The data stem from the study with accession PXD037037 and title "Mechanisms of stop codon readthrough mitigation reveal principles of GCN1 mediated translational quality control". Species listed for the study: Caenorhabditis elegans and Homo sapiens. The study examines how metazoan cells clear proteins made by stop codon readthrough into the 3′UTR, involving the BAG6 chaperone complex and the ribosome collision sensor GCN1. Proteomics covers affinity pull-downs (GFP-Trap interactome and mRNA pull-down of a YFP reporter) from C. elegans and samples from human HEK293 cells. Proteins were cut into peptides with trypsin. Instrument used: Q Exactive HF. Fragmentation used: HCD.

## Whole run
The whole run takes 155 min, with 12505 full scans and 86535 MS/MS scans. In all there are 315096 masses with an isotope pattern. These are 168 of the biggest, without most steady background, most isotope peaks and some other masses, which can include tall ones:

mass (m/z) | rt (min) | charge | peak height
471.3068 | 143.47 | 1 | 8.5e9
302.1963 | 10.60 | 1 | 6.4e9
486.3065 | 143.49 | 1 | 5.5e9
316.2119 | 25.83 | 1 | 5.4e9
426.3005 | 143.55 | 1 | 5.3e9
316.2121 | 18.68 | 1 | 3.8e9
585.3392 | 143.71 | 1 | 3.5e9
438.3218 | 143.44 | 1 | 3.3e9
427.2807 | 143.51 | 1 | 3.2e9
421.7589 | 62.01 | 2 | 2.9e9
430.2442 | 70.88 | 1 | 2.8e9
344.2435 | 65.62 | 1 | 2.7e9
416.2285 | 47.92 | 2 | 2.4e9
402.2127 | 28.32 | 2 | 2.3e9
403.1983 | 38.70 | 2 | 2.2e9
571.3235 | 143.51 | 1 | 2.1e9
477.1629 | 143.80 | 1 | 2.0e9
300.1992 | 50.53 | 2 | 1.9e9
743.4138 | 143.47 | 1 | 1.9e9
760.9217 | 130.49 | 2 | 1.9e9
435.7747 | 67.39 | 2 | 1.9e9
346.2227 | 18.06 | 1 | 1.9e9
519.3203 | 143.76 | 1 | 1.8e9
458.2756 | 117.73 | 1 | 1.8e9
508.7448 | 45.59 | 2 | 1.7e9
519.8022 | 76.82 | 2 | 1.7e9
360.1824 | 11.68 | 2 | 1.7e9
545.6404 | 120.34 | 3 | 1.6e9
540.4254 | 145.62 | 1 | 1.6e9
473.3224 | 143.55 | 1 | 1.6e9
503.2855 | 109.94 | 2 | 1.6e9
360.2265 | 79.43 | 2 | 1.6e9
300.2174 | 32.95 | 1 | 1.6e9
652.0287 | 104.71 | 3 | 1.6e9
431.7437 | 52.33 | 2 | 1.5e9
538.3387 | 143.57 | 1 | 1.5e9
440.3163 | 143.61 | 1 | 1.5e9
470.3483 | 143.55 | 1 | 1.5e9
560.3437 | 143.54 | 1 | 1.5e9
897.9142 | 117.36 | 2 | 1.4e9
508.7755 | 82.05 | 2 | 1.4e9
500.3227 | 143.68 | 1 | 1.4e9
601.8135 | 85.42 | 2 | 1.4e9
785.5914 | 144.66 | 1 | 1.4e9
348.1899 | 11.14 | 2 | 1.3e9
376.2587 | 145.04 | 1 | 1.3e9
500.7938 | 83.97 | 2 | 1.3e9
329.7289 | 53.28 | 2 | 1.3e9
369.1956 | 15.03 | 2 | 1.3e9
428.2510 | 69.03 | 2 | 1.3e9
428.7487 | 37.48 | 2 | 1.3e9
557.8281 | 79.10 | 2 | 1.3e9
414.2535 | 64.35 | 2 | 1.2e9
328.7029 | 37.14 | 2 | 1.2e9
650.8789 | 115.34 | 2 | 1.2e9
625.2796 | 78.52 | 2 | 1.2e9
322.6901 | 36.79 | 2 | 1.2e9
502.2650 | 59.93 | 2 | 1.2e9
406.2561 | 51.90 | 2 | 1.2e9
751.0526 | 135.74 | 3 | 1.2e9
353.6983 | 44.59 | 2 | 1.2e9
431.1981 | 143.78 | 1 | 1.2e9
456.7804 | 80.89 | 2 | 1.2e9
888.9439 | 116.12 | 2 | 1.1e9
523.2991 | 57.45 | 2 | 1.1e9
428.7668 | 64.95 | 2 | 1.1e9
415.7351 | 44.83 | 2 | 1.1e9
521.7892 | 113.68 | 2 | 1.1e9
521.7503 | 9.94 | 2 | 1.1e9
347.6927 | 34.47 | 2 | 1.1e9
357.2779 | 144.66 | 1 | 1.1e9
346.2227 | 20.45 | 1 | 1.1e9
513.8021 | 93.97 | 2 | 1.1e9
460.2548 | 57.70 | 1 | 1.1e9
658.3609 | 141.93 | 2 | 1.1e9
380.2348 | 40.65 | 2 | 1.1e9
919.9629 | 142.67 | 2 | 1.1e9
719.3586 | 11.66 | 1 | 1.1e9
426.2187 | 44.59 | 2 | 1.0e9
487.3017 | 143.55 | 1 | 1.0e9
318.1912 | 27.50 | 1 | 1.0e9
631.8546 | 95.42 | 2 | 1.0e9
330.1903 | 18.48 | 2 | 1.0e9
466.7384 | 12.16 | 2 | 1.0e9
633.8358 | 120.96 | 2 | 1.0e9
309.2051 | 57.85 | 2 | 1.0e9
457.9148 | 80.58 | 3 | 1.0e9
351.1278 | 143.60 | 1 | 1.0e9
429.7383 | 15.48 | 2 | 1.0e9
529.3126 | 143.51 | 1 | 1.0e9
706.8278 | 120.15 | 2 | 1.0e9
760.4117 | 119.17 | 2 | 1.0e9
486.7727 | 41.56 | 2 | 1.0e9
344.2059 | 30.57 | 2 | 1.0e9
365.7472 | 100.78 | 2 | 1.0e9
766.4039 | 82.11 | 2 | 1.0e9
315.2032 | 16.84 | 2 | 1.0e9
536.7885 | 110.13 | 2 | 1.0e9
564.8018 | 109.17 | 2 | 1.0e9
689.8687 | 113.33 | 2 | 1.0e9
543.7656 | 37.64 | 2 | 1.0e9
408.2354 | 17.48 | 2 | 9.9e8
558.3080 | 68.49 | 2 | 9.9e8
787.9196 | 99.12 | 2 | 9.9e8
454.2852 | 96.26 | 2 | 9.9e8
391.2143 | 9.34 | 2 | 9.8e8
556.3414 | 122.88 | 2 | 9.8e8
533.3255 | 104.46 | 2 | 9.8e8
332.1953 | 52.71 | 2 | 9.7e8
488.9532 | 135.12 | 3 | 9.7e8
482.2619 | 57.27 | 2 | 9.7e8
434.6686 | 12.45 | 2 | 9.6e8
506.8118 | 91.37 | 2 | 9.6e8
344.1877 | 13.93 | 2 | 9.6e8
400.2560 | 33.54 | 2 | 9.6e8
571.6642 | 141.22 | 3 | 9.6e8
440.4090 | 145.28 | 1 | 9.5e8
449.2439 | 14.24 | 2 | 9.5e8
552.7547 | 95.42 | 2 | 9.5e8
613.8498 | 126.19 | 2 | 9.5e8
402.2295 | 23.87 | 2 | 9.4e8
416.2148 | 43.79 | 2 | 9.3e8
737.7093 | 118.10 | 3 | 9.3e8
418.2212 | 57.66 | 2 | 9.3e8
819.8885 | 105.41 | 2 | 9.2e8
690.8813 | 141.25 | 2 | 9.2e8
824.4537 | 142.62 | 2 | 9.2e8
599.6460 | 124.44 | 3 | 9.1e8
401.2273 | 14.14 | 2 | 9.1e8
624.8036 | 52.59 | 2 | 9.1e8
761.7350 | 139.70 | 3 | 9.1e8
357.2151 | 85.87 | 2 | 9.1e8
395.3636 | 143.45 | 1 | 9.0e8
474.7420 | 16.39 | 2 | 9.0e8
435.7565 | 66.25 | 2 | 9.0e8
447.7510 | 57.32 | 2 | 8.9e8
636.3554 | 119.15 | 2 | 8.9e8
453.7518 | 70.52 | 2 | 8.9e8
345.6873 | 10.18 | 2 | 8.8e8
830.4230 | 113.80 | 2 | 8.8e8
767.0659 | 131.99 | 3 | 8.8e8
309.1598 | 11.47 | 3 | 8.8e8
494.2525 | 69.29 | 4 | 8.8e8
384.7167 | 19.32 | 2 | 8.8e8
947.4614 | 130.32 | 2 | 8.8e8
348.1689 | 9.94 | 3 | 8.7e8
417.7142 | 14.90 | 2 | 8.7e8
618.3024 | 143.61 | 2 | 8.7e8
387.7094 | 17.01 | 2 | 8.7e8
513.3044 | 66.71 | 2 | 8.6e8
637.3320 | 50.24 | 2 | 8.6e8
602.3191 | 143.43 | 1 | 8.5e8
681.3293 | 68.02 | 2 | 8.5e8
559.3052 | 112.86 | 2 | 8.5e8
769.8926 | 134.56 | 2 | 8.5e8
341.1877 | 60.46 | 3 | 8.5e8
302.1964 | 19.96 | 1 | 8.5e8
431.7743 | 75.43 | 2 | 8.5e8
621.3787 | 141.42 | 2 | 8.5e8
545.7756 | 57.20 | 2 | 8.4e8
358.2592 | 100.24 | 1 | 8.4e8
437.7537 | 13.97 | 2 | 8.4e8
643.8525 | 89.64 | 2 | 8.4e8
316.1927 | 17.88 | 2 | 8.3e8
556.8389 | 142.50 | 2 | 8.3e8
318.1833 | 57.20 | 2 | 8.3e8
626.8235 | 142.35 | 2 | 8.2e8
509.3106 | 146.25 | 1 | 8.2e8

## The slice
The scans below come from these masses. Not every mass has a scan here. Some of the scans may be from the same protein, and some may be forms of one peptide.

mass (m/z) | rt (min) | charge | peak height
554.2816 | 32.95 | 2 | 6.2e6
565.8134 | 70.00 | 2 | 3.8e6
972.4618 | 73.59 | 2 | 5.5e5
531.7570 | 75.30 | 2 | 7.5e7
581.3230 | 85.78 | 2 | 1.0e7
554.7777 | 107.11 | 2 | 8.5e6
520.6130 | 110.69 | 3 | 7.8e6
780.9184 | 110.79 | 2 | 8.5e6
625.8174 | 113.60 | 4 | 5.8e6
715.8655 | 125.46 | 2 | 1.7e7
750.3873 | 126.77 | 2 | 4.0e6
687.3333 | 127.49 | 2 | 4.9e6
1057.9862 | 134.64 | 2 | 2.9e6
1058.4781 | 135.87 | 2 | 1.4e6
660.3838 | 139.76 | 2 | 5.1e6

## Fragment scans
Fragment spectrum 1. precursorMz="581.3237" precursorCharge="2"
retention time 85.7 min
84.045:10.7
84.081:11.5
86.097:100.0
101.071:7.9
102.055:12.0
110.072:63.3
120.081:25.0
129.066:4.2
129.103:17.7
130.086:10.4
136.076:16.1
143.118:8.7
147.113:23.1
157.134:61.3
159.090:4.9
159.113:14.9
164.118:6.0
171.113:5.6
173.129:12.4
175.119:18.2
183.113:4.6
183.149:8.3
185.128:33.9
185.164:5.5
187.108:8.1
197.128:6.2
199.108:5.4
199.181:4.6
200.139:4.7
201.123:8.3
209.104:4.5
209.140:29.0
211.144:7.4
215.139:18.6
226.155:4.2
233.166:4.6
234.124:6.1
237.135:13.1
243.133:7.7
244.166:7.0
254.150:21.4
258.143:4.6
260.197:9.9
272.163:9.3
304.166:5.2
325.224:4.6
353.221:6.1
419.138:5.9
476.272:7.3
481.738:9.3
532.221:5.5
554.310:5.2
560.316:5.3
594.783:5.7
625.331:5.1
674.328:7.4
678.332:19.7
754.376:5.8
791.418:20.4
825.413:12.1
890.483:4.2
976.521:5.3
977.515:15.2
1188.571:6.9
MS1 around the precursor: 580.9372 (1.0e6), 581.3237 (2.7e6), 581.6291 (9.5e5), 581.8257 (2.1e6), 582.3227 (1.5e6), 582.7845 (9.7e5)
What each peak is: y1 (147.113), y2 (260.197), y4 (476.272), y6 (678.332), y7 (791.418), y8 (890.483), y9 (977.515), b2 (185.128), b3 (272.163), y1-H2O (129.103), y1-NH3 (130.086), b3-H2O (254.150), b4-H2O (353.221), a2 (157.134), a3 (244.166), int. SV-CO (159.113), int. LS-CO (173.129), int. LS-H2O (183.113), int. SV (187.108), int. LS (201.123), int. EI-CO (215.139), int. EI (243.133), int. SDSE (419.138), E-H2O immonium (84.045), K-NH3 immonium (84.081), L/I immonium (86.097), E immonium (102.055)
Match: ALSVISDSEIK (confidence 99%)
From: Protein PAT1 homolog 1 (patr-1, Q20374)
Another precursor seems to contribute: HVFGIPEHAESYSLR, 3+, precursor 581.30. Ions: y1 (175.119), b2 (237.135), b5 (554.310), y5 (625.331), y6 (754.376), y7 (825.413), y10 (1188.571)

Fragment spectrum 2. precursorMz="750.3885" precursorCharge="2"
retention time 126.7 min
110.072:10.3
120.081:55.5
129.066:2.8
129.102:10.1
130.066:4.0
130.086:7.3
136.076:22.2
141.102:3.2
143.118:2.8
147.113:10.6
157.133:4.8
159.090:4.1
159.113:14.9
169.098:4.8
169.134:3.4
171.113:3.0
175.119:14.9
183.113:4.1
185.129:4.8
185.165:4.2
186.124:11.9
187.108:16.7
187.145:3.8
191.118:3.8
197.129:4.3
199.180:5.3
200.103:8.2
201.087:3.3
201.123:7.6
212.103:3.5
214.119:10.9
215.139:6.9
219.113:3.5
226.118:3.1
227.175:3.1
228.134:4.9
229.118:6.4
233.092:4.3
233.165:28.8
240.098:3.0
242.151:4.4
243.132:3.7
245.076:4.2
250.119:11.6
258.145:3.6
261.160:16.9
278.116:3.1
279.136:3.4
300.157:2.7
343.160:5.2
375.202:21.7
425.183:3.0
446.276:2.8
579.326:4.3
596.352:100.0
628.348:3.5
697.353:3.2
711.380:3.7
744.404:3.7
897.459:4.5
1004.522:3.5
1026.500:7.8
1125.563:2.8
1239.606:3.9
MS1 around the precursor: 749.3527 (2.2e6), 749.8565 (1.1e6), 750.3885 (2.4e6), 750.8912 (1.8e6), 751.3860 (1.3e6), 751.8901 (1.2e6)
What each peak is: y1 (175.119), y5 (596.352), y6 (711.380), y7 (897.459), y8 (1026.500), y9 (1125.563), y10 (1239.606), b2 (261.160), b3 (375.202), y5-NH3 (579.326), a2 (233.165), int. PV-CO (169.134), int. NV-CO (186.124), int. PV (197.129), int. VE-CO (201.123), int. NV (214.119), int. IN (228.134), int. VE (229.118), int. NVE (343.160), F immonium (120.081), W immonium (159.090)
Match: FINVEWDPPVQR (confidence 99%)
From: Netrin receptor unc-40 (unc-40, G5EF96)

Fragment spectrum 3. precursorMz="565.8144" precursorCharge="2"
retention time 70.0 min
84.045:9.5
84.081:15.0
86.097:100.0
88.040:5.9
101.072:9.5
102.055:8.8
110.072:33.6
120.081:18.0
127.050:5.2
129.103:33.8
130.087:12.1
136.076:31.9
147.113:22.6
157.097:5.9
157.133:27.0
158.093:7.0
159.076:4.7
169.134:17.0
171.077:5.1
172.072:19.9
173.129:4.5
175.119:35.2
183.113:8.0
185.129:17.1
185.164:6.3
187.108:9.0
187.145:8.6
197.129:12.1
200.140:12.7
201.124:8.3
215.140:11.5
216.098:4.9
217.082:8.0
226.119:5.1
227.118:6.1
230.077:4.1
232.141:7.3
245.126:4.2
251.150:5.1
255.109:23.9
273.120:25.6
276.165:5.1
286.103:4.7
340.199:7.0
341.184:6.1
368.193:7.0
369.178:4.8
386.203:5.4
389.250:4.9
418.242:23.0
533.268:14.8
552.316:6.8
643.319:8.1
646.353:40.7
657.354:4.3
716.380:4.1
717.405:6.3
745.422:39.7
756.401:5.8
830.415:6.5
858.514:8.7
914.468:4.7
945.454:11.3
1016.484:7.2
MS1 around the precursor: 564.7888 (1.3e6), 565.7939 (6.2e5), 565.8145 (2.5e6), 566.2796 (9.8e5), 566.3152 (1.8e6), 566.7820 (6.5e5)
What each peak is: y1 (175.119), y4 (418.242), y5 (533.268), y6 (646.353), y7 (745.422), y8 (858.514), b2 (172.072), b3 (273.120), b4 (386.203), y1-NH3 (158.093), b3-H2O (255.109), b4-H2O (368.193), b4-NH3 (369.178), a3 (245.126), int. TL-CO (187.145), int. TL-H2O (197.129), int. TL (215.140), int. NT (216.098), L/I immonium (86.097), D immonium (88.040)
Match: GNTLVIDATAR (confidence 99%)
From: Netrin receptor unc-40 (unc-40, G5EF96)

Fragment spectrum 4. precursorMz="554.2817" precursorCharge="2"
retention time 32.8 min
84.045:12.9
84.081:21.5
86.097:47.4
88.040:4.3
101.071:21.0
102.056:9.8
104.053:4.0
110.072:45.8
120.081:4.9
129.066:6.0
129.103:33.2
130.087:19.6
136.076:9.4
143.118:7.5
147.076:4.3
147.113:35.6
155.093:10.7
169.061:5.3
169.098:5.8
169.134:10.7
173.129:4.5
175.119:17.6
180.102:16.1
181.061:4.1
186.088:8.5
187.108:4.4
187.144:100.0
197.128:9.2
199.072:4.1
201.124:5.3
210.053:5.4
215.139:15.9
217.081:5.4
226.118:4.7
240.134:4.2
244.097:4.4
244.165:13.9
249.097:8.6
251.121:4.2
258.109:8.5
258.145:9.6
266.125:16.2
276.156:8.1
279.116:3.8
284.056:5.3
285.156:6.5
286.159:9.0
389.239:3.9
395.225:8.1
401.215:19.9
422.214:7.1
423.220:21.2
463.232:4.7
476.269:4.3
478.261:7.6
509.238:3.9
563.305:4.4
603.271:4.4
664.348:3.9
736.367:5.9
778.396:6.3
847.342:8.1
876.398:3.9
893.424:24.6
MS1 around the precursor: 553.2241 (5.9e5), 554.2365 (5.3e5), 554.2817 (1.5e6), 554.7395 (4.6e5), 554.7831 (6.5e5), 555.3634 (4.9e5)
What each peak is: y1 (147.113), y2 (276.156), y3 (389.239), y4 (476.269), y5 (563.305), y6 (664.348), y7 (778.396), y8 (893.424), b2 (215.139), y1-H2O (129.103), y1-NH3 (130.087), y2-H2O (258.145), y8-NH3 (876.398), b2-H2O (197.128), a2 (187.144), E-H2O immonium (84.045), K-NH3 immonium (84.081), L/I immonium (86.097), D immonium (88.040), E immonium (102.056)
Match: TLDNTSSIEK (confidence 99%)
From: Acyl-CoA dehydrogenase family member 9, mitochondrial (acdh-13, H2KYN3)

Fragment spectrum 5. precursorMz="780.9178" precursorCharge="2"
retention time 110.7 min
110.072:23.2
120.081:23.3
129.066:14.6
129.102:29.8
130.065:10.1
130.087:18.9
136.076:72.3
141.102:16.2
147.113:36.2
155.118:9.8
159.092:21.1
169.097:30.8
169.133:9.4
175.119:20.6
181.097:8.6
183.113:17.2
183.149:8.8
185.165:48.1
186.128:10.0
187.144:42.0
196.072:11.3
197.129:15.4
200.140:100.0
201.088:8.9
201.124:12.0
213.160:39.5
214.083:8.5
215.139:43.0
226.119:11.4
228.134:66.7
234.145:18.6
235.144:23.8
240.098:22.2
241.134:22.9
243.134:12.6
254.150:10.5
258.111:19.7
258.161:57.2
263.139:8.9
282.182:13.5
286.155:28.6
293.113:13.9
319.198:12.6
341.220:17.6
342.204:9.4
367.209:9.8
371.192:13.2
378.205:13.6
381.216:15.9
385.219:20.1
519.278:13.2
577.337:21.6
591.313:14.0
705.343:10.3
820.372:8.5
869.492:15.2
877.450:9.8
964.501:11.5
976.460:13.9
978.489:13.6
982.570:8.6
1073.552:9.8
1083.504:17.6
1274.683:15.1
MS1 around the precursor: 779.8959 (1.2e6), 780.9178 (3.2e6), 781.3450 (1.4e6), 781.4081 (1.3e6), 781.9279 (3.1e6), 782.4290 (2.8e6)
What each peak is: y1 (147.113), y3 (385.219), y8 (869.492), y9 (982.570), y11 (1274.683), b2 (286.155), y1-H2O (129.102), y1-NH3 (130.087), y3-H2O (367.209), a2 (258.161), H immonium (110.072), Y immonium (136.076), W immonium (159.092)
Match: WVYELATQAIHTK isolated at M+1 (confidence 65%)
From: COP9 signalosome complex subunit 2 (csn-2, O01422), if the peptide is right

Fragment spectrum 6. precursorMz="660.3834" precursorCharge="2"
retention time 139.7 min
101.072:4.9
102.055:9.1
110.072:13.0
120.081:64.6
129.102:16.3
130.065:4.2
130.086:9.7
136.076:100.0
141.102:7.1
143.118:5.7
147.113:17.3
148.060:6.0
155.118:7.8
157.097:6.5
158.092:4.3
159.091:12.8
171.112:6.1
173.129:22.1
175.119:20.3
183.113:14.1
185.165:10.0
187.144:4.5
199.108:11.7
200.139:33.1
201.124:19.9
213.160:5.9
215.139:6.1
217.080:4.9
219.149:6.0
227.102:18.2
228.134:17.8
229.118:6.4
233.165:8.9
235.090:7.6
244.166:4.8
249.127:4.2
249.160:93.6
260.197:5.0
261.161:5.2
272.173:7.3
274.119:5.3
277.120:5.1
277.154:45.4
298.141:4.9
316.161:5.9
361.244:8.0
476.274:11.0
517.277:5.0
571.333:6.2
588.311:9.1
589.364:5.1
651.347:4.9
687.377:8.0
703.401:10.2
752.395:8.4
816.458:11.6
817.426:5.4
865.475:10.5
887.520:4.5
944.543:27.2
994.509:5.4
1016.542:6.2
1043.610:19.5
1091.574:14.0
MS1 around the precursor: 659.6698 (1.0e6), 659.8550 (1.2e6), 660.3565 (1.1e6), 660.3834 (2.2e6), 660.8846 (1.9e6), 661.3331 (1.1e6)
What each peak is: y1 (147.113), y2 (260.197), y3 (361.244), y4 (476.274), y6 (703.401), y8 (887.520), y9 (944.543), y10 (1043.610), b2 (277.154), y1-H2O (129.102), y1-NH3 (130.086), a2 (249.160), int. VG (157.097), int. LV-CO (185.165), int. TL-CO (187.144), int. LN-CO (200.139), int. LD-CO (201.124), int. LV (213.160), int. TL (215.139), int. DT (217.080), int. LN (228.134), int. LD (229.118), Y immonium (136.076)
Match: YLVGALNLDTLK (confidence 99%)
From: Protein PAT1 homolog 1 (patr-1, Q20374)

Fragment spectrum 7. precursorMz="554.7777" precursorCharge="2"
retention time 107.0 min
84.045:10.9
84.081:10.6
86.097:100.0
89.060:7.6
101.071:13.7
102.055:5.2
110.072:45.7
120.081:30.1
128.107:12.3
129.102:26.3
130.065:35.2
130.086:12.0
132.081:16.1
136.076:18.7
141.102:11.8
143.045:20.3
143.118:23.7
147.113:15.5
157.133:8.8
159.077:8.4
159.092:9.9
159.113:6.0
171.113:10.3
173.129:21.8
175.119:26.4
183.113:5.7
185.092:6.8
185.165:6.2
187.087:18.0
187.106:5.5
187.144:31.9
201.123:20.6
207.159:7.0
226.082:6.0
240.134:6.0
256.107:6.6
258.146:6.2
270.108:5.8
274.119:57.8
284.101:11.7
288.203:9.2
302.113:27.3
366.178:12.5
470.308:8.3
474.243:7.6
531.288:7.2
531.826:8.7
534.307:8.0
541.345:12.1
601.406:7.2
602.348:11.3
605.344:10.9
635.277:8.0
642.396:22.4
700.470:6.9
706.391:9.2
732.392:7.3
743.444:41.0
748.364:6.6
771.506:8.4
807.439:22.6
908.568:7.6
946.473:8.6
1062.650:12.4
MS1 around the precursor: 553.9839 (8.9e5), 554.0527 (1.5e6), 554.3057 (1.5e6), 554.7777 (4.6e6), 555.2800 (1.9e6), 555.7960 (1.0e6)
What each peak is: y1 (175.119), y2 (288.203), y4 (534.307), y5 (605.344), y6 (706.391), y7 (807.439), b2 (302.113), y4-CH4SO (470.308), y5-CH4SO (541.345), y6-CH4SO (642.396), y7-CH4SO (743.444), b2-H2O (284.101), a2 (274.119), L/I immonium (86.097), W immonium (159.092)
Match: DWTTAVM[Oxidation]LR (confidence 99%)
From: ATP-dependent 6-phosphofructokinase 1 (pfk-1.1, Q9TZL8)

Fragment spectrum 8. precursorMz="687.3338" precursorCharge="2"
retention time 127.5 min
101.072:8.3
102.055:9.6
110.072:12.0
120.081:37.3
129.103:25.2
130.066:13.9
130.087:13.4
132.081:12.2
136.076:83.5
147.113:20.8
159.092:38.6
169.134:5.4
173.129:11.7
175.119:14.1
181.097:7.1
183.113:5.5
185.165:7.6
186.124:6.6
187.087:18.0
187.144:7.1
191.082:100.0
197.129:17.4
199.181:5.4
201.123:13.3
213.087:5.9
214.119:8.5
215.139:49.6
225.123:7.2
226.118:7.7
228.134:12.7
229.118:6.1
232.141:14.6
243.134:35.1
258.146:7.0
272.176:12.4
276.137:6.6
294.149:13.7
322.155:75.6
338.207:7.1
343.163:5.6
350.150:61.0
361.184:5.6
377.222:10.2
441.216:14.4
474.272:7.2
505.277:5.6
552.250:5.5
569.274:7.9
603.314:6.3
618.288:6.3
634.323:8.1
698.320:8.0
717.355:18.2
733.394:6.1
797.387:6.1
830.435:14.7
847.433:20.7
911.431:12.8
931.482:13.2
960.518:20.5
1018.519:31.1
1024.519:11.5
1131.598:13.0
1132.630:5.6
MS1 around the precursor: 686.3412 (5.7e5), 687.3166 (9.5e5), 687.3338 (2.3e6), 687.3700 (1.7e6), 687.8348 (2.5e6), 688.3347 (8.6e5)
What each peak is: y1 (147.113), y2 (294.149), y3 (441.216), y4 (569.274), y5 (698.320), y6 (797.387), y7 (911.431), y8 (1024.519), b2 (350.150), y1-H2O (129.103), y1-NH3 (130.087), y2-H2O (276.137), y3-CH4SO (377.222), y4-CH4SO (505.277), y4-NH3 (552.250), y5-CH4SO (634.323), y6-CH4SO (733.394), y7-CH4SO (847.433), y8-CH4SO (960.518), a2 (322.155), int. NVE (343.163), Q immonium (101.072), E immonium (102.055), F immonium (120.081), Y immonium (136.076), W immonium (159.092)
Match: YWINVEQFM[Oxidation]K (confidence 99%)
From: PSI domain-containing protein (pxd-1, Q18500)

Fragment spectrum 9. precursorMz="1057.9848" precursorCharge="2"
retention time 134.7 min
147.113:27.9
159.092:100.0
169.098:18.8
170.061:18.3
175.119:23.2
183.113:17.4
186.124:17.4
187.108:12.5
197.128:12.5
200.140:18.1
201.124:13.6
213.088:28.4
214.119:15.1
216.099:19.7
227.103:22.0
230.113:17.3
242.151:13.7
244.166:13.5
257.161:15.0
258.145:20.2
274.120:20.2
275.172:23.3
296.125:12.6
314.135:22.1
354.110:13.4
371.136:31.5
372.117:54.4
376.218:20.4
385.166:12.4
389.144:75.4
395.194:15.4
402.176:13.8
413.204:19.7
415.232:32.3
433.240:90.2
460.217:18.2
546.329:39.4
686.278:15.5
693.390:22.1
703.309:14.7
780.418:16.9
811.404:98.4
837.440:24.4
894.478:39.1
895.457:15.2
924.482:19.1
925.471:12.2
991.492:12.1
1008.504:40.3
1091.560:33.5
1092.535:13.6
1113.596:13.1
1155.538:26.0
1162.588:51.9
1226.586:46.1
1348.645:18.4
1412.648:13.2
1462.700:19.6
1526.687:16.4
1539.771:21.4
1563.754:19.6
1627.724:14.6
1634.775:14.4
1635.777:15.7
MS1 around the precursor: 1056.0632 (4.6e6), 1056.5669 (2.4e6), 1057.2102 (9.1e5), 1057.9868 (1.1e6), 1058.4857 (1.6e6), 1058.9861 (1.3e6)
What each peak is: y1 (147.113), y2 (275.172), y3 (376.218), y4 (433.240), y5 (546.329), y6 (693.390), y7 (780.418), y8 (837.440), y9 (894.478), y10 (1008.504), y11 (1155.538), y12 (1226.586), y13 (1412.648), y14 (1526.687), y15 (1627.724), b2 (274.120), b3 (389.144), b6 (703.309), y2-H2O (257.161), y2-NH3 (258.145), y4-H2O (415.232), y10-NH3 (991.492), y12-CH4SO (1162.588), y14-CH4SO (1462.700), y15-CH4SO (1563.754), b3-H2O (371.136), b6-NH3 (686.278), int. VT-H2O (183.113), int. VT (201.124), int. TN (216.099), int. TQ (230.113), int. TNW (402.176), W immonium (159.092)
Match: WSDVTNWAM[Oxidation]NGGSFLGTQK (confidence 99%)
From: ATP-dependent 6-phosphofructokinase 1 (pfk-1.1, Q9TZL8)

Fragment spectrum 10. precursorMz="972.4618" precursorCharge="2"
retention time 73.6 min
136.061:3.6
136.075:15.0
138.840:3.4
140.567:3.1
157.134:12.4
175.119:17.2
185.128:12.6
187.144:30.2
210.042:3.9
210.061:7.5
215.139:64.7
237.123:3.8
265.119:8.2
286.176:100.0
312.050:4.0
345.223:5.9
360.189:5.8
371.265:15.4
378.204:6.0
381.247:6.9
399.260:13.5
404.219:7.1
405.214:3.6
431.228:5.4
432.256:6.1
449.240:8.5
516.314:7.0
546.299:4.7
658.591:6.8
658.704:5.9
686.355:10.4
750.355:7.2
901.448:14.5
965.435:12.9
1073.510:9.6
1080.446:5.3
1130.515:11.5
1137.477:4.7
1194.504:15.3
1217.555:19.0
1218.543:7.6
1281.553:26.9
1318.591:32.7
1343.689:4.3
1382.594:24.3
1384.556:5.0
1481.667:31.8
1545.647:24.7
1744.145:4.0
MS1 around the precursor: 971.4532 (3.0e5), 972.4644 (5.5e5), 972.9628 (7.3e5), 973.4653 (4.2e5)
What each peak is: y1 (175.119), y3 (345.223), y4 (432.256), y5 (546.299), y7 (750.355), y12 (1194.504), y13 (1281.553), y14 (1382.594), y15 (1545.647), b2 (215.139), b3 (286.176), b4 (399.260), y7-CH4SO (686.355), y9-CH4SO (901.448), y12-CH4SO (1130.515), y13-CH4SO (1217.555), y14-CH4SO (1318.591), y15-CH4SO (1481.667), b4-H2O (381.247), a2 (187.144), a4 (371.265), int. LA-CO (157.134), int. LA (185.128), int. YT-CO (237.123), int. YT (265.119), int. IYT-H2O (360.189), int. IYT (378.204), int. AIYT (449.240), Y immonium (136.075)
Match: TLAIYTSGGDSQGM[Oxidation]NSAVR (confidence 99%)
From: ATP-dependent 6-phosphofructokinase 1 (pfk-1.1, Q9TZL8)

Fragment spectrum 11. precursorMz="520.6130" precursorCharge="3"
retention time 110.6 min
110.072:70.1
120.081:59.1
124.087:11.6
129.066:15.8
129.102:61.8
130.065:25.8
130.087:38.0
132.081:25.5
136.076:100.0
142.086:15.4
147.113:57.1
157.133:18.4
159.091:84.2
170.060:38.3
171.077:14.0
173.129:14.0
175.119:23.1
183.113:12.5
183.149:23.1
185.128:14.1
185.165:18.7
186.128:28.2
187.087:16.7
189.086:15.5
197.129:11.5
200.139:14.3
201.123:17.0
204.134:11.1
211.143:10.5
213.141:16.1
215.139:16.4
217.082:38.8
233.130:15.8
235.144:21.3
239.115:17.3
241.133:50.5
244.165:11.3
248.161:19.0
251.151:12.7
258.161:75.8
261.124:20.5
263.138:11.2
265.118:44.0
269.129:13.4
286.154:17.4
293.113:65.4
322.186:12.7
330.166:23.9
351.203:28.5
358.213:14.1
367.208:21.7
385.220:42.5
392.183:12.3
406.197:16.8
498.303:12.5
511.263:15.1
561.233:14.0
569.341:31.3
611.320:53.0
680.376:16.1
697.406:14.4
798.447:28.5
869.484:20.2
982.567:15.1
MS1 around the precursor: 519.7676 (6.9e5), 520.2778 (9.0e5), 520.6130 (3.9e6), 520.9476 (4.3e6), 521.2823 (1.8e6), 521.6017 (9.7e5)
What each peak is: y1 (147.113), y2 (248.161), y3 (385.220), y4 (498.303), y5 (569.341), y6 (697.406), y7 (798.447), y8 (869.484), y9 (982.567), b2 (286.154), y1-H2O (129.102), y1-NH3 (130.087), y3-H2O (367.208), y6-NH3 (680.376), a2 (258.161), int. AIH (322.186), int. VYE (392.183), int. YEL (406.197), H immonium (110.072), Y immonium (136.076), W immonium (159.091)
Match: WVYELATQAIHTK (confidence 99%)
From: COP9 signalosome complex subunit 2 (csn-2, O01422)

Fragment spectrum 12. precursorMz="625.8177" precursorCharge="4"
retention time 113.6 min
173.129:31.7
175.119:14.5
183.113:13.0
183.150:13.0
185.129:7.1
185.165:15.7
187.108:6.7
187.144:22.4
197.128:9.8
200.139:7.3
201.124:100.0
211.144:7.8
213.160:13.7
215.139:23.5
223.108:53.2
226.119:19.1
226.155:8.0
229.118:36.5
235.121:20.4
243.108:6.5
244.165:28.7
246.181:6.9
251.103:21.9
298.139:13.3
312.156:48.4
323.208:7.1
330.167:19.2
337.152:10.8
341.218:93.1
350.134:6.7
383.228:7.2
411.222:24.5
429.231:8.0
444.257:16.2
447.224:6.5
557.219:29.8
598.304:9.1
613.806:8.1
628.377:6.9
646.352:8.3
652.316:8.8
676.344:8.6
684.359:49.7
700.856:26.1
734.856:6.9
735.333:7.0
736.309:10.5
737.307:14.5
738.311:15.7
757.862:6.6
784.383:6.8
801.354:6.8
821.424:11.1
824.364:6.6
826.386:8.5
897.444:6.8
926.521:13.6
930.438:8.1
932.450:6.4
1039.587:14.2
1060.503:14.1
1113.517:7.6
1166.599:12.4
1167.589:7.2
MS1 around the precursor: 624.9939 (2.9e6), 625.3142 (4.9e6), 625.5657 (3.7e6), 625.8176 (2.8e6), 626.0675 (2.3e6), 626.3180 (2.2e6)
What each peak is: y2 (244.165), y3 (341.218), y10 (1166.599), y12 2+ (700.856), y17 2+ (930.438), b2 (229.118), b3 (330.167), b4 (429.231), y2-H2O (226.155), y3-H2O (323.208), b3-H2O (312.156), b4-H2O (411.222), a2 (201.124), int. PAE (298.139), int. PAESGD (557.219)
Match: DLTVLPAESGDPHSSSLHWQPPK isolated at M+2 (confidence 90%)
From: Netrin receptor unc-40 (unc-40, G5EF96)

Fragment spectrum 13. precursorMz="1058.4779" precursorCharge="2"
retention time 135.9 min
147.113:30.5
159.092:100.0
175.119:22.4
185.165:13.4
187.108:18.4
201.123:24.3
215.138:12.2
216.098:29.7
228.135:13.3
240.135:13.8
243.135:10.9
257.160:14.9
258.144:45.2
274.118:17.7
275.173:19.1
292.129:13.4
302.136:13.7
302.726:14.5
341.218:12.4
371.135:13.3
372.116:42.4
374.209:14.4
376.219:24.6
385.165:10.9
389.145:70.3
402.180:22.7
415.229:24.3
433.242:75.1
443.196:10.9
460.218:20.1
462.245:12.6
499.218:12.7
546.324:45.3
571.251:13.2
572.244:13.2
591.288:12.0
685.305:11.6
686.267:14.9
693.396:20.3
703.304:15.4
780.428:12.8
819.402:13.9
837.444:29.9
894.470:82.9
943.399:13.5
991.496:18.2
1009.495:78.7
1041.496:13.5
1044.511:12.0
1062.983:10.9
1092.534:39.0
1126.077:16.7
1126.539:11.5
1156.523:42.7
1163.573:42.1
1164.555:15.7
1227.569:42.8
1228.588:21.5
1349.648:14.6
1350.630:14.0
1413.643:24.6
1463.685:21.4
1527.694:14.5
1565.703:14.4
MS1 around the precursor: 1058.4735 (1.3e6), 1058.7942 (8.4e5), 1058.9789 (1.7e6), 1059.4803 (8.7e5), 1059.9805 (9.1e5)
Compared with scan 9, the neutral mass is about 0.99 Da heavier. The peaks in common include that scan's y2, y3, y4, y5, y6, y7, y8 and y9. Shifted by that mass: scan 9's y10 to 1009.495, y11 to 1156.523, y12 to 1227.569, y13 to 1413.643, y14 to 1527.694.
What each peak is: y1 (147.113), y2 (275.173), y3 (376.219), y4 (433.242), y5 (546.324), y6 (693.396), y7 (780.428), y8 (837.444), y9 (894.470), y10 (1009.495), y11 (1156.523), y12 (1227.569), y13 (1413.643), y14 (1527.694), b2 (274.118), b3 (389.145), b6 (703.304), y2-H2O (257.160), y2-NH3 (258.144), y4-H2O (415.229), y10-H2O (991.496), y11-CH4SO (1092.534), y12-CH4SO (1163.573), y13-CH4SO (1349.648), y14-CH4SO (1463.685), b3-H2O (371.135), b5-H2O (571.251), b6-H2O (685.305), b6-NH3 (686.267), b8-NH3 (943.399), int. VT (201.123), int. TN (216.098), int. GSF (292.129), int. SDV (302.136), int. TNW (402.180), W immonium (159.092)
Match: WSDVTNWAM[Oxidation]N[Deamidated]GGSFLGTQK (confidence 99%)
From: ATP-dependent 6-phosphofructokinase 1 (pfk-1.1, Q9TZL8)

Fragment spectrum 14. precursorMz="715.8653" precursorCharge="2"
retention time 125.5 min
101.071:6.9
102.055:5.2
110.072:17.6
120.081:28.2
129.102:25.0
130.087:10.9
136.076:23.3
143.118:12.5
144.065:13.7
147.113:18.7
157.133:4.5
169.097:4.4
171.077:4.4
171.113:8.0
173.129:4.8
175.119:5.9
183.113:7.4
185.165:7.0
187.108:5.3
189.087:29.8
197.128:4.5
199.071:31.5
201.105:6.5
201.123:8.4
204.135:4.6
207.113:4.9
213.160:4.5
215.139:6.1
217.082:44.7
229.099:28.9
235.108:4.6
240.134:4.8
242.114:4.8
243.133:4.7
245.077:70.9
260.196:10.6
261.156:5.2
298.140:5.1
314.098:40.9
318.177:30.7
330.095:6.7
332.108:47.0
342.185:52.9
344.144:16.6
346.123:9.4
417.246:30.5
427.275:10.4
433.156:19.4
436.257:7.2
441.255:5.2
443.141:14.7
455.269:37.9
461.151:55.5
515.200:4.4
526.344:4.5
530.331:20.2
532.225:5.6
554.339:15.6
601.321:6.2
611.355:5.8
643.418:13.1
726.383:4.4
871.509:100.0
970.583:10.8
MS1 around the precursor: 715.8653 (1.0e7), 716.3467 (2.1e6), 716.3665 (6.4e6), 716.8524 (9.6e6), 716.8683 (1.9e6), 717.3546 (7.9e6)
What each peak is: y1 (147.113), y2 (261.156), y3 (318.177), y4 (417.246), y5 (530.331), y6 (643.418), y8 (871.509), y8 2+ (436.257), y9 (970.583), b2 (217.082), b3 (332.108), b4 (461.151), y1-H2O (129.102), y1-NH3 (130.087), b2-H2O (199.071), b3-H2O (314.098), b4-H2O (443.141), a2 (189.087), a4 (433.156), int. LV-CO (185.165), int. VP (197.128), int. PM-CO (201.105), int. LV (213.160), int. PM (229.099), int. DE (245.077), int. PMI (342.185), int. DEV (344.144), int. TDE (346.123), int. VPMI (441.255), int. PMIL (455.269), int. PMILV (554.339), int. PMILVG (611.355), E immonium (102.055)
Match: DTDEVPMILVGNK (confidence 75%) / DTEDVPMILVGNK (confidence 25%)
More than one sequence is compatible with the scan.
From: Ras-related protein Rap-1 (rap-1, Q18246), if the peptide is right

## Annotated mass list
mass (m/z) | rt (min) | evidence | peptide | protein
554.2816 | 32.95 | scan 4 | TLDNTSSIEK | acdh-13
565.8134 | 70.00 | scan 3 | GNTLVIDATAR | unc-40
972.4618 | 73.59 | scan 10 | TLAIYTSGGDSQGM[Oxidation]NSAVR | pfk-1.1
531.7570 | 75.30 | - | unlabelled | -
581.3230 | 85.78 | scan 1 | ALSVISDSEIK | patr-1
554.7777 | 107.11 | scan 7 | DWTTAVM[Oxidation]LR | pfk-1.1
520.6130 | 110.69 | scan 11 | WVYELATQAIHTK | csn-2
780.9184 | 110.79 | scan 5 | WVYELATQAIHTK isolated at M+1 (uncertain) | csn-2, if the peptide is right
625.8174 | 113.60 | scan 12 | DLTVLPAESGDPHSSSLHWQPPK isolated at M+2 | unc-40
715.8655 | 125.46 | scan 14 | DTDEVPMILVGNK (uncertain) | rap-1, if the peptide is right
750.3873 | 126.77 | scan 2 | FINVEWDPPVQR | unc-40
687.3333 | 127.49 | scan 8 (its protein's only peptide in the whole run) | YWINVEQFM[Oxidation]K | pxd-1 (rests on one peptide)
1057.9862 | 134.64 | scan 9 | WSDVTNWAM[Oxidation]NGGSFLGTQK | pfk-1.1
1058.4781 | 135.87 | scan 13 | WSDVTNWAM[Oxidation]N[Deamidated]GGSFLGTQK | pfk-1.1
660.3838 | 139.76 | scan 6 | YLVGALNLDTLK | patr-1

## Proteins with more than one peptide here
- Scans 1 and 6: 2 peptides of Protein PAT1 homolog 1 (patr-1, Q20374). These scans cover residues 733-744 and 798-808 of its 833 residues.
- Scans 2, 3 and 12: 3 peptides of Netrin receptor unc-40 (unc-40, G5EF96). These scans cover residues 455-466, 681-691 and 950-972 of its 1415 residues.
- Scans 7, 9, 10 and 13: 3 peptides of ATP-dependent 6-phosphofructokinase 1 (pfk-1.1, Q9TZL8). These scans cover residues 47-65, 396-404 and 487-505 of its 814 residues.